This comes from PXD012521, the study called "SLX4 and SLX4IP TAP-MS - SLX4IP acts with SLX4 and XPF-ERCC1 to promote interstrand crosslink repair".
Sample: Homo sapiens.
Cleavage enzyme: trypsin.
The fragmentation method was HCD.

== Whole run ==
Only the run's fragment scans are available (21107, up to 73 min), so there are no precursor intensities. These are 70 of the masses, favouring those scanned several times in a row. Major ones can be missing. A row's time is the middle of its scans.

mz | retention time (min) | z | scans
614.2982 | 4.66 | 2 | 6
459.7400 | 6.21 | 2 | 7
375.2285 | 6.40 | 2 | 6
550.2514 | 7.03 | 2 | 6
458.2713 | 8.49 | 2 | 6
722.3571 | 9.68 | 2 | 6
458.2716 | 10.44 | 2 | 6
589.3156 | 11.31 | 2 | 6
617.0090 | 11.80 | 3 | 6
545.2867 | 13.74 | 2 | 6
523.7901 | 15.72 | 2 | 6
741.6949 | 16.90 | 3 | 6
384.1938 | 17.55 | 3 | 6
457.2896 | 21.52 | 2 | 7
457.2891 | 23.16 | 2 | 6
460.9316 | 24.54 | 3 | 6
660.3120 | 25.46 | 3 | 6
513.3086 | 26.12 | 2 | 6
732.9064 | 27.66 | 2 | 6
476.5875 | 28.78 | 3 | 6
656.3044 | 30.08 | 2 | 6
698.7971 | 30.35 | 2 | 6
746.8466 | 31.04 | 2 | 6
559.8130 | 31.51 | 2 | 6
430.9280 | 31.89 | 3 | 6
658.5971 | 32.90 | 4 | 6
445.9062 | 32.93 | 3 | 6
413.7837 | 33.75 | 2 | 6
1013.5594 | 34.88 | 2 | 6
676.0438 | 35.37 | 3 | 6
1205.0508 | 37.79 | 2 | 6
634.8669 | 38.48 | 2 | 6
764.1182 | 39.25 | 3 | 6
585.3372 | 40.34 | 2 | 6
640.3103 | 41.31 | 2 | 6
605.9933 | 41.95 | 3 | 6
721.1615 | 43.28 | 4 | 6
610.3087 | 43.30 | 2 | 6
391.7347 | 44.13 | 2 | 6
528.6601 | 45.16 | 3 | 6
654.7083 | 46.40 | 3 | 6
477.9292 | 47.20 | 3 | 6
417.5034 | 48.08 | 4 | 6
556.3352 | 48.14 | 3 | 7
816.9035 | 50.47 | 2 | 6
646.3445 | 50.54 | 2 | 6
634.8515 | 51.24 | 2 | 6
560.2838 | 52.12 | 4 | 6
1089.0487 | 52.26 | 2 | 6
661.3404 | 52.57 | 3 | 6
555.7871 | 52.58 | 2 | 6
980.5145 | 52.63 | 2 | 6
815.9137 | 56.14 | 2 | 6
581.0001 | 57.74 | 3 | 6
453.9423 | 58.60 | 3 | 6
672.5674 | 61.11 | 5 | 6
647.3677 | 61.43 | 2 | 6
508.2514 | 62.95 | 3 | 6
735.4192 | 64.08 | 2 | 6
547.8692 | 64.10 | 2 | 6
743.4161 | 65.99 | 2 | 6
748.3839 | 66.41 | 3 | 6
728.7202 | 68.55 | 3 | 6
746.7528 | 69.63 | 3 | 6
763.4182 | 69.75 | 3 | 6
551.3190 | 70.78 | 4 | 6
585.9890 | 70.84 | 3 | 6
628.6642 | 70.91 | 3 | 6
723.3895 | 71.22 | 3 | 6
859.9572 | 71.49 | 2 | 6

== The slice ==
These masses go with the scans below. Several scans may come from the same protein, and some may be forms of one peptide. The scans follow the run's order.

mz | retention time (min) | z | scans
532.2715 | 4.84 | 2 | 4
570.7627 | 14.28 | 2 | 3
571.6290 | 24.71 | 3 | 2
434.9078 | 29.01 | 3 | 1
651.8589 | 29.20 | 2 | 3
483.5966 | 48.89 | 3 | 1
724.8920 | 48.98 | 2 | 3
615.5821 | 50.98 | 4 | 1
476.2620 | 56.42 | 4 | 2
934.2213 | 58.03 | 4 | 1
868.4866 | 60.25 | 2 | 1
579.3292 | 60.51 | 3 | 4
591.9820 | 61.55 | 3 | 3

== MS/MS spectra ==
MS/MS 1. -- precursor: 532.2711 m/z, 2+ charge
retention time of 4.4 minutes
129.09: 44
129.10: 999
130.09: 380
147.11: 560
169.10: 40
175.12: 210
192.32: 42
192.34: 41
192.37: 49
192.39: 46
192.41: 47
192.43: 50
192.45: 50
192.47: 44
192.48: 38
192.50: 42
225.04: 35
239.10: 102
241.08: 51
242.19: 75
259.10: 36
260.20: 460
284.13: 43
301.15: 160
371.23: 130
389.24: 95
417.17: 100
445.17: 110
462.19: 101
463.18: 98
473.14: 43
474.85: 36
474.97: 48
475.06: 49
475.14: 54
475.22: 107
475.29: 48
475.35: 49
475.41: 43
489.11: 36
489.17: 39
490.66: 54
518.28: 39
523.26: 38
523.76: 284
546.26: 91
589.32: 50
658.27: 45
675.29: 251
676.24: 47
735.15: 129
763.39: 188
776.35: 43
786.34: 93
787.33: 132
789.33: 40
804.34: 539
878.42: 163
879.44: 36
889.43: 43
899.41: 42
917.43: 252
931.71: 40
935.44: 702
Peak labels:
129.10,y1-H2O
130.09,y1-NH3
147.11,y1
169.10,b2-NH3
241.08,int EE-H2O
242.19,y2-H2O
259.10,int EE
260.20,y2
284.13,b3-NH3
301.15,b3
371.23,y3-H2O
389.24,y3
417.17,int SAEE
475.22,b5
518.28,y4
523.26,p-H2O 2+
523.76,p-NH3 2+
546.26,b6
589.32,y5
658.27,b7-NH3
675.29,b7
763.39,y7
776.35,a8
786.34,b8-H2O
787.33,b8-NH3
804.34,b8
878.42,y8
899.41,b9-H2O
917.43,b9
935.44,y9
Leading candidate: KGDSSAEELK (high, 99%)
Source protein: Large ribosomal subunit protein eL13 (RPL13, P26373)

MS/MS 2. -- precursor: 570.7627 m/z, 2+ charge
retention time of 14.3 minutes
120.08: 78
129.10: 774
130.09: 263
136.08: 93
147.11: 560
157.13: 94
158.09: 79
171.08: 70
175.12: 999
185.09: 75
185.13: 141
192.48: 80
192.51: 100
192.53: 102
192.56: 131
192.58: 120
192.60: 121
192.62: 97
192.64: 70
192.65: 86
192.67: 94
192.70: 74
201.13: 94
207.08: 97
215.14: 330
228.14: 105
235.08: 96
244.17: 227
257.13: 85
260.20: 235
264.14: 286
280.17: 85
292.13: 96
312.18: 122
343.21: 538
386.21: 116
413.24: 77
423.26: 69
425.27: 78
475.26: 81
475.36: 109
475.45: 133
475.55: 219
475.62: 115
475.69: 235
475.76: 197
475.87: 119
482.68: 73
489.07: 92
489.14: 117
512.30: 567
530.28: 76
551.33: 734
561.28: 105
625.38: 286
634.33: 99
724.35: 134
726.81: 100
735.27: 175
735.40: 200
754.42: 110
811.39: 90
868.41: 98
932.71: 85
Peak labels:
136.08,immonium Y
158.09,a3
175.12,y1
343.21,y3
561.28,y4
724.35,y5
811.39,y6
868.41,y7
Leading candidate: AGGSGSYW[+31.9898]PAR (fairly high, 90%)
Source protein: Structure-specific endonuclease subunit MUS81 (MUS81, Q96NY9)

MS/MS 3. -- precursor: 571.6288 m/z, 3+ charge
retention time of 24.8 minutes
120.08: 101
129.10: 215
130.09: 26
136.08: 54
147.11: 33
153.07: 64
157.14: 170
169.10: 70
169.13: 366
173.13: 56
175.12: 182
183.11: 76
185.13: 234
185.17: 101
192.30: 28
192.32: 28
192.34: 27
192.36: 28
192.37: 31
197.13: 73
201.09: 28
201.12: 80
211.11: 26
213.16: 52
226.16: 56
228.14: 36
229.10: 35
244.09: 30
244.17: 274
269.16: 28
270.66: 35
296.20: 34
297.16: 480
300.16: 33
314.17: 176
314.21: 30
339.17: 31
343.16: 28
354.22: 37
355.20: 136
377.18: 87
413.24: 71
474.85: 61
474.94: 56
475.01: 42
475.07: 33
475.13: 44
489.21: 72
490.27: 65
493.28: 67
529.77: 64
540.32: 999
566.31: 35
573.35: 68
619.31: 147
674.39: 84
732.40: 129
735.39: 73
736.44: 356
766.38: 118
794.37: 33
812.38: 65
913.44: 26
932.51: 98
Peak labels:
129.10,y1-H2O
130.09,y1-NH3
147.11,y1
157.14,a2
185.13,b2
226.16,y2-H2O
244.17,y2
270.66,y5 2+
297.16,int PAQ
300.16,int AEV
314.17,b3
343.16,int VQD
354.22,y3-H2O
355.20,y3-NH3
413.24,b4
493.28,int PVPAQ
540.32,y5
736.44,y7
812.38,b8-H2O
913.44,b9-CH4SO
Leading candidate: LAEVQDSSM[+15.9949]PVPAQPK (fairly high, 90%)
Source protein: Structure-specific endonuclease subunit MUS81 (MUS81, Q96NY9)

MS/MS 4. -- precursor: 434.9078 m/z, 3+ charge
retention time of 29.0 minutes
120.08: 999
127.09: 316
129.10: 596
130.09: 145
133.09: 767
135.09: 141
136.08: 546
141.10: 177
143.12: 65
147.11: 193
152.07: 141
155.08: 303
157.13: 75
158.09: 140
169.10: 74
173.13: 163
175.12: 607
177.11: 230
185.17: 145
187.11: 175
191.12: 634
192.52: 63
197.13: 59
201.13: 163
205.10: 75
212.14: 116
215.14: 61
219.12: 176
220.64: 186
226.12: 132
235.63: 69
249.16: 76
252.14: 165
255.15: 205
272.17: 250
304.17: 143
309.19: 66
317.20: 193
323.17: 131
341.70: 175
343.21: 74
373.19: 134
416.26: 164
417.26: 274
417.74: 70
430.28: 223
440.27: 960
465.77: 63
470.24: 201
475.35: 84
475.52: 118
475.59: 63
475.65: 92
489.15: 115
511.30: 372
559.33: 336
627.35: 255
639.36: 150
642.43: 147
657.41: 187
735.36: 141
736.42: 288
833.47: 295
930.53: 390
Peak labels:
120.08,immonium F
129.10,y1-H2O
130.09,y1-NH3
147.11,y1
226.12,b2
373.19,b3
465.77,y8 2+
470.24,b4
833.47,y7
930.53,y8
Leading candidate: QPFPRDVGKMK (fairly high, 85%)
Source protein: Isoform 3 of Cadherin-13 (CDH13, P55290-3)

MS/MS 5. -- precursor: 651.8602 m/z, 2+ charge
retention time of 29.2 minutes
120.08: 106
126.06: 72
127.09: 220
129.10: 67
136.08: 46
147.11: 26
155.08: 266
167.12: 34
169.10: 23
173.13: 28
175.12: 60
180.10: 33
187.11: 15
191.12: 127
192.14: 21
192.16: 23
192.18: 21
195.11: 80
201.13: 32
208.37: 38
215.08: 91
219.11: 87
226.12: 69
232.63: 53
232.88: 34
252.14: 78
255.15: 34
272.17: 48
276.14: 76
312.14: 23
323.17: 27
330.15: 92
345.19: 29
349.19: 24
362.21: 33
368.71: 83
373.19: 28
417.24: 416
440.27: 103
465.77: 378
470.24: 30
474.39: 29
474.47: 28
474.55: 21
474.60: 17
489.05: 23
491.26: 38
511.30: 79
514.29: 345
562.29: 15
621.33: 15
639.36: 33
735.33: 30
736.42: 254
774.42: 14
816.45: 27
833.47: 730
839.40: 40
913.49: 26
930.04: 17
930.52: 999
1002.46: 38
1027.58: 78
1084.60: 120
Same neutral mass as scan 4, in a different charge state and at about the same time. The peaks in common include scan 4's b2, b3, b4, y1, y7, y8 and y8 2+.
Peak labels:
120.08,immonium F
129.10,y1-H2O
147.11,y1
226.12,b2
345.19,a3
373.19,b3
417.24,y7 2+
465.77,y8 2+
470.24,b4
816.45,y7-NH3
833.47,y7
913.49,y8-NH3
930.52,y8
Leading candidate: QPFPRDVGKMK (medium, 65%)
Source protein: Isoform 3 of Cadherin-13 (CDH13, P55290-3), if the peptide is right

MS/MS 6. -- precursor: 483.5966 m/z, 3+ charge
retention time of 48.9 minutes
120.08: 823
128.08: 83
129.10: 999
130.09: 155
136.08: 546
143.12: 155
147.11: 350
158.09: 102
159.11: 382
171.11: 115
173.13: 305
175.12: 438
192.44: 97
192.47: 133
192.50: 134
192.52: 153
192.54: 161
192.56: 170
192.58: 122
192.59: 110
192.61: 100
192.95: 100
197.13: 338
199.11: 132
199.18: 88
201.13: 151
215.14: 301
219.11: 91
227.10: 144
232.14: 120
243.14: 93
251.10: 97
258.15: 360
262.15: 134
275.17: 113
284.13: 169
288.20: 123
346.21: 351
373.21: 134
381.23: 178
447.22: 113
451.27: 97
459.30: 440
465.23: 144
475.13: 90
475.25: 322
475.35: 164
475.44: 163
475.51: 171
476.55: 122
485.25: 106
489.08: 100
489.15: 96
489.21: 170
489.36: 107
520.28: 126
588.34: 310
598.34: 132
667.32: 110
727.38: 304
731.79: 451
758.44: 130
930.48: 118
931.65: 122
Peak labels:
129.10,y1-H2O
130.09,y1-NH3
136.08,immonium Y
147.11,y1
251.10,b2
258.15,y2-NH3
275.17,y2
284.13,int PEG
346.21,y3
447.22,b4-H2O
459.30,y4
588.34,y5
758.44,y7
Leading candidate: YSLTPEGLELAQK (high, 99%)
Source protein: Structure-specific endonuclease subunit MUS81 (MUS81, Q96NY9)

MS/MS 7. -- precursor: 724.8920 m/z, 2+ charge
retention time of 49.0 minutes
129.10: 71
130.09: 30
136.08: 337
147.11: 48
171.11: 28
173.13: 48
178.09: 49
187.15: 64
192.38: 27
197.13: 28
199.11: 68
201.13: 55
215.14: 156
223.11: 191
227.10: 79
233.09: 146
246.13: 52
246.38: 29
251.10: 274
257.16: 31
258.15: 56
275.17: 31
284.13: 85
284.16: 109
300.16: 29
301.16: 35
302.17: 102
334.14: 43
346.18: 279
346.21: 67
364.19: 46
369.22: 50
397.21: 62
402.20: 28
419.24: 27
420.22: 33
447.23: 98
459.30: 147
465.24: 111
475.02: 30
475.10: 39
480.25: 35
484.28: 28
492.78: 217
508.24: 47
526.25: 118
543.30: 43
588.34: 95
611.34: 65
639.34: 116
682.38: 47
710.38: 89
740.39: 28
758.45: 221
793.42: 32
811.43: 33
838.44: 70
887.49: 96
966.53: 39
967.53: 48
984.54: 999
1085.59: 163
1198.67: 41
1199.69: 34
The same neutral mass as scan 6, at another charge and at about the same time. Recurring here: scan 6's b2, y1, y2, y3, y4, y5 and y7.
Peak labels:
129.10,y1-H2O
130.09,y1-NH3
136.08,immonium Y
147.11,y1
171.11,int GL
173.13,int SL-CO
187.15,int LT-CO
197.13,int LT-H2O
199.11,int TP
201.13,int SL
215.14,int LT
223.11,a2
227.10,int PE
233.09,b2-H2O
251.10,b2
257.16,y2-H2O
258.15,y2-NH3
275.17,y2
284.13,int PEG
284.16,int SLT-H2O
300.16,int EGL
302.17,int SLT
346.18,b3-H2O
346.21,y3
364.19,b3
397.21,int PEGL
447.23,b4-H2O
459.30,y4
465.24,b4
492.78,y9 2+
526.25,int PEGLE
543.30,y10 2+
588.34,y5
639.34,int PEGLEL
758.45,y7
887.49,y8
966.53,y9-H2O
967.53,y9-H2O M+1
984.54,y9
1085.59,y10
1198.67,y11
Leading candidate: YSLTPEGLELAQK (high, 99%)
Source protein: Structure-specific endonuclease subunit MUS81 (MUS81, Q96NY9)

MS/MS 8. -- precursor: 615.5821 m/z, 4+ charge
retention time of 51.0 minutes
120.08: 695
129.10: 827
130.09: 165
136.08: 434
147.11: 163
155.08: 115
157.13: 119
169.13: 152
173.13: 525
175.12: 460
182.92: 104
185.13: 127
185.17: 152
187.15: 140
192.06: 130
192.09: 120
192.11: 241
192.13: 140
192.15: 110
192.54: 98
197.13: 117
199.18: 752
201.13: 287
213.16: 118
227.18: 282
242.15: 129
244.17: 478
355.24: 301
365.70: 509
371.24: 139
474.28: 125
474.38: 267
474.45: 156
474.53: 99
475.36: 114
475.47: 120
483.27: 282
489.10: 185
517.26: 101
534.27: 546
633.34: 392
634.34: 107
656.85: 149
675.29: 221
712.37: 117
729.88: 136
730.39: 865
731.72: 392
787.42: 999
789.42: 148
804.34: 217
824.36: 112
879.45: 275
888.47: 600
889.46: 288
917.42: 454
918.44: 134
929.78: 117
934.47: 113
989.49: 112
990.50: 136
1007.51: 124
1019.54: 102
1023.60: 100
Relative to scan 1, this peptide measures about 1395.77 Da heavier. Shared peaks include that scan's b7, b8 and b9.
Peak labels:
175.12,y1
365.70,y6 2+
371.24,y3
534.27,y4
633.34,y5
656.85,b13-H2O 2+
675.29,b7
729.88,b14 2+
730.39,y6
787.42,y7
804.34,b8
888.47,y8
917.42,b9
Leading candidate: KGDSSAEELKLATQLTGPVM[+31.9898]PVR (fairly high, 90%)
Source protein: Large ribosomal subunit protein eL13 (RPL13, P26373)

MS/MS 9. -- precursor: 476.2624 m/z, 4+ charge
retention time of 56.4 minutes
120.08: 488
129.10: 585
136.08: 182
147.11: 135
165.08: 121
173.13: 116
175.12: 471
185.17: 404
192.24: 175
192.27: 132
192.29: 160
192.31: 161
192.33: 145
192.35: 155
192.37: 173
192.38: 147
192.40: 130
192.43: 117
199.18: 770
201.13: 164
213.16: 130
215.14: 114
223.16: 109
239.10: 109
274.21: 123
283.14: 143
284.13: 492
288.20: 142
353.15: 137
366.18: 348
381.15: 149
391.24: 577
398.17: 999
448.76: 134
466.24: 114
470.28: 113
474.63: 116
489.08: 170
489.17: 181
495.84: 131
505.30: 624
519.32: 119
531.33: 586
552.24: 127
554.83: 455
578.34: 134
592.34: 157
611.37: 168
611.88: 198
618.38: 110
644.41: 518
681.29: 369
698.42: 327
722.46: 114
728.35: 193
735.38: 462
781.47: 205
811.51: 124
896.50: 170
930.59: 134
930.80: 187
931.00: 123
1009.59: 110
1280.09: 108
Peak labels:
129.10,y1-H2O
147.11,y1
283.14,int PAN
284.13,b3
366.18,int LDH
381.15,b4-NH3
391.24,y6 2+
398.17,b4
448.76,y7 2+
505.30,y8 2+
531.33,y4
552.24,b6
554.83,y9 2+
611.37,y10 2+
611.88,y10 2+ M+1
644.41,y5
681.29,b7
781.47,y6
896.50,y7
1009.59,y8
Leading candidate: DPANPGELVLDHIVERK (high, 98%)
Source protein: Structure-specific endonuclease subunit MUS81 (MUS81, Q96NY9)

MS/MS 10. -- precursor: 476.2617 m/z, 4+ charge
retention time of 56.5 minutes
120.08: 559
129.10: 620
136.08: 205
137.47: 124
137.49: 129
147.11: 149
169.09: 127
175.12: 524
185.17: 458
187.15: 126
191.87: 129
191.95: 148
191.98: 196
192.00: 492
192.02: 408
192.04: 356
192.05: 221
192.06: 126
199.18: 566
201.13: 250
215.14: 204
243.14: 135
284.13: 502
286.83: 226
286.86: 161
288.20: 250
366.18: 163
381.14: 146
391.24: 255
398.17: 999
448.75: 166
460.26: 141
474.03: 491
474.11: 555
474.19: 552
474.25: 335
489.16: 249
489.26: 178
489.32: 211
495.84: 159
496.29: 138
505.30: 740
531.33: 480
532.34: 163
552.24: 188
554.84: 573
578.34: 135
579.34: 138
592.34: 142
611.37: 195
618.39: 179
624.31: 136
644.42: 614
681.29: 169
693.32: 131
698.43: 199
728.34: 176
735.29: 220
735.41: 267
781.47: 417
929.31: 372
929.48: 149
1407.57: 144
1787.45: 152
The same precursor as scan 9 and at about the same time. Recurring here: that scan's y4, y5, y6, y6 2+, y7 2+, y8 2+, y9 2+ and y10 2+.
Peak labels:
129.10,y1-H2O
147.11,y1
284.13,b3
366.18,int LDH
381.14,b4-NH3
391.24,y6 2+
398.17,b4
448.75,y7 2+
496.29,y8-H2O 2+
505.30,y8 2+
531.33,y4
552.24,b6
554.84,y9 2+
611.37,y10 2+
644.42,y5
681.29,b7
781.47,y6
Leading candidate: DPANPGELVLDHIVERK (high, 98%)
Source protein: Structure-specific endonuclease subunit MUS81 (MUS81, Q96NY9)

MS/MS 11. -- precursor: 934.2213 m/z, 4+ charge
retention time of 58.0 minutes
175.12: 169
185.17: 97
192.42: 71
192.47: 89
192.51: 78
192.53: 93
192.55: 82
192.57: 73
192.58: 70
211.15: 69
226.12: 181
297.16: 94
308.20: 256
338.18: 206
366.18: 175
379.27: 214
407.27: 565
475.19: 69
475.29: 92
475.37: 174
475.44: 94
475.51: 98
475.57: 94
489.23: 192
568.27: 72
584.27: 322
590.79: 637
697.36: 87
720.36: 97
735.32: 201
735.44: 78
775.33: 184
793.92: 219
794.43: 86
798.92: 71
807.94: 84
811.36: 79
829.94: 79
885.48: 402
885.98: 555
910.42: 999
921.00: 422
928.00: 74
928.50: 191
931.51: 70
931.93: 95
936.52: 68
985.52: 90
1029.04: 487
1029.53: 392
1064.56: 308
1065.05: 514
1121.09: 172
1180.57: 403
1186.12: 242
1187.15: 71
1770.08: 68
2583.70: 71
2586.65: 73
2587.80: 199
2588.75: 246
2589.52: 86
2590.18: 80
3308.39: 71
Peak labels:
175.12,y1
226.12,int PGA
297.16,int PGAA
338.18,y2
798.92,y13-NH3 2+
811.36,b8
885.48,y15 2+
885.98,y15 2+ M+1
910.42,b9
921.00,y16 2+
985.52,y17 2+
1029.04,y18 2+
1064.56,y19 2+
1121.09,y20 2+
Leading candidate: EPPGEETAVPGAASAELASEAGVQQQPLELRPGEYR (fairly high, 90%)
Source protein: Structure-specific endonuclease subunit MUS81 (MUS81, Q96NY9)

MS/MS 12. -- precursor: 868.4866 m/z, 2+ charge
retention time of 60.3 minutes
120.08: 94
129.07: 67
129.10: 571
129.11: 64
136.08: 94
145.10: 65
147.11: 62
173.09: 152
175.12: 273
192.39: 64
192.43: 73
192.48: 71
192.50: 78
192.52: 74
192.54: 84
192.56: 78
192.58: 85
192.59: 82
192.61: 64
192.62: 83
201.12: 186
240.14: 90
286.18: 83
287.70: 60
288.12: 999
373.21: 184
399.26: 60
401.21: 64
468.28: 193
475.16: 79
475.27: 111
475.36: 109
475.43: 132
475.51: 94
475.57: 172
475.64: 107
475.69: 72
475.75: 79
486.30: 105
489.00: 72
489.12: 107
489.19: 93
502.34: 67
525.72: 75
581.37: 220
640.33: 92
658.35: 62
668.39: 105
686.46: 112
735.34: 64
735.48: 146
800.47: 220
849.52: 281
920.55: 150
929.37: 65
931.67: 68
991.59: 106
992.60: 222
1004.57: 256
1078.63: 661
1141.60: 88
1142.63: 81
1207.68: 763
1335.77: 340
Peak labels:
136.08,immonium Y
145.10,a2
173.09,b2
175.12,y1
288.12,b3
373.21,a4
399.26,int ALLT
401.21,b4
502.34,y4
640.33,b6-H2O
658.35,b6
668.39,y12 2+
686.46,y6
849.52,y7
920.55,y8
991.59,y9
1078.63,y10
1207.68,y11
1335.77,y12
Leading candidate: TADIKESAAYLALLTR (high, 99%)
Source protein: Structure-specific endonuclease subunit MUS81 (MUS81, Q96NY9)

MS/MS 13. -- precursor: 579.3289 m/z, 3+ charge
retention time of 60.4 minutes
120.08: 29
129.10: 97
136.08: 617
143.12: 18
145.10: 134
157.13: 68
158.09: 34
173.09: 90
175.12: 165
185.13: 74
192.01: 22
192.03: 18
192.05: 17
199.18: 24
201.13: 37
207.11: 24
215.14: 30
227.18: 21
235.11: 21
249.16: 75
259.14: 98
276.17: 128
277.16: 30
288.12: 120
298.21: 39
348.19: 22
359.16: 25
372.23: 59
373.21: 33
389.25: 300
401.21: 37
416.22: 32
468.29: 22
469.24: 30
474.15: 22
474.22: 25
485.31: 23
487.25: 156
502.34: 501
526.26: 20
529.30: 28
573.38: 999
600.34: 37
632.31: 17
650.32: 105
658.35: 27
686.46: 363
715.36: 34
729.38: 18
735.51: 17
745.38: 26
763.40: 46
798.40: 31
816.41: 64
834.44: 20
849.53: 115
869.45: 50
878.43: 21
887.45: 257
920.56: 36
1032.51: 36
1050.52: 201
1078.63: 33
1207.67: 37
Same neutral mass as scan 12, at another charge and at about the same time. Shared peaks include that scan's b6, y1, y4, y6, y7, y8, y10 and y11.
Peak labels:
136.08,immonium Y
145.10,a2
157.13,int LA-CO
158.09,y1-NH3
173.09,b2
175.12,y1
185.13,int LA
199.18,int LL-CO
207.11,int AY-CO
215.14,int LT
227.18,int LL
235.11,int AY
249.16,int YL-CO
259.14,y2-NH3
276.17,y2
277.16,int YL
288.12,b3
298.21,int LAL
348.19,int AYL
359.16,int ESAA
372.23,y3-NH3
373.21,a4
389.25,y3
401.21,b4
416.22,int KESA
485.31,y4-NH3
502.34,y4
529.30,b5
573.38,y5
658.35,b6
686.46,y6
745.38,b7
798.40,b8-H2O
816.41,b8
849.53,y7
869.45,b9-H2O
887.45,b9
920.56,y8
1032.51,b10-H2O
1050.52,b10
1078.63,y10
1207.67,y11
Leading candidate: TADIKESAAYLALLTR (high, 99%)
Source protein: Structure-specific endonuclease subunit MUS81 (MUS81, Q96NY9)

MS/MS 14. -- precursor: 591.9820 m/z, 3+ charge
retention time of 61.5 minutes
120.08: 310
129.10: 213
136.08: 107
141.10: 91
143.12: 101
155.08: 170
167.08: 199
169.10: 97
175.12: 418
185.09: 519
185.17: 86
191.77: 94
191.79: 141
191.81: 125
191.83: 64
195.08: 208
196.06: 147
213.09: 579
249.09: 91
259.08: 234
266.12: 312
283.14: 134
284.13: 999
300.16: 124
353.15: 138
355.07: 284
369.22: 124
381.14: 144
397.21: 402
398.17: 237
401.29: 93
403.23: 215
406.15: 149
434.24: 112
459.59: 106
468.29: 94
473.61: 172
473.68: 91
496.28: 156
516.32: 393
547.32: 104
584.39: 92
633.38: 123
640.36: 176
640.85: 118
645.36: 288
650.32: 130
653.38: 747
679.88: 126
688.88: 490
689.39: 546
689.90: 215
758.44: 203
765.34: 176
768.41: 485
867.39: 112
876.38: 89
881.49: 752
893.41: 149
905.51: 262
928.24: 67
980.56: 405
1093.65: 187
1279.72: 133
Against scan 10, this peptide measures about 128.09 Da lighter. Recurring here: that scan's b3 and b4. Shifted by that mass, divided by the ion's charge: that scan's y4 to 403.23 (y3 here), y5 to 516.32 (y4 here), y6 to 653.38 (y5 here), y10 2+ to 547.32 (y9 2+ here).
Peak labels:
141.10,int PA-CO
155.08,int PG
169.10,int PA
175.12,y1
185.09,a2
195.08,b2-H2O
213.09,b2
266.12,b3-H2O
283.14,int PAN
284.13,b3
300.16,int GEL
381.14,b4-NH3
397.21,int PGEL
398.17,b4
403.23,y3
496.28,int PGELV
516.32,y4
547.32,y9 2+
640.36,y11 2+
653.38,y5
679.88,y12-H2O 2+
688.88,y12 2+
689.39,y12 2+ M+1
768.41,y6
881.49,y7
980.56,y8
1093.65,y9
1279.72,y11
Leading candidate: DPANPGELVLDHIVER (high, 99%)
Source protein: Structure-specific endonuclease subunit MUS81 (MUS81, Q96NY9)

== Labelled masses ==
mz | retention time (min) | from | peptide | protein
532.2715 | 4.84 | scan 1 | KGDSSAEELK | RPL13
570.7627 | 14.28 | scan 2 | AGGSGSYW[+31.9898]PAR | MUS81
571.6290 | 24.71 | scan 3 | LAEVQDSSM[+15.9949]PVPAQPK | MUS81
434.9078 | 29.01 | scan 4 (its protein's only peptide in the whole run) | QPFPRDVGKMK | CDH13 (rests on one peptide)
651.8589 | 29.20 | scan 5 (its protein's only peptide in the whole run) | QPFPRDVGKMK (uncertain) | CDH13, if the peptide is right (rests on one peptide)
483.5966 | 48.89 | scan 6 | YSLTPEGLELAQK | MUS81
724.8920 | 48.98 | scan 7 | YSLTPEGLELAQK | MUS81
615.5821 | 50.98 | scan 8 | KGDSSAEELKLATQLTGPVM[+31.9898]PVR | RPL13
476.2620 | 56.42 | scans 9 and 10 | DPANPGELVLDHIVERK | MUS81
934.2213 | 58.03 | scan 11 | EPPGEETAVPGAASAELASEAGVQQQPLELRPGEYR | MUS81
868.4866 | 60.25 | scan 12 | TADIKESAAYLALLTR | MUS81
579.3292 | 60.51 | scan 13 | TADIKESAAYLALLTR | MUS81
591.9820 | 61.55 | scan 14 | DPANPGELVLDHIVER | MUS81

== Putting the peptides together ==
- Scans 1 and 8: 2 peptides of Large ribosomal subunit protein eL13 (RPL13, P26373). These scans cover residues 136-158 of its 211 residues.
- Scans 2, 3, 6, 7, 9, 10, 11, 12, 13 and 14: 7 peptides of Structure-specific endonuclease subunit MUS81 (MUS81, Q96NY9). These scans cover residues 108-134, 203-215, 233-268, 319-335 and 402-417 of its 551 residues.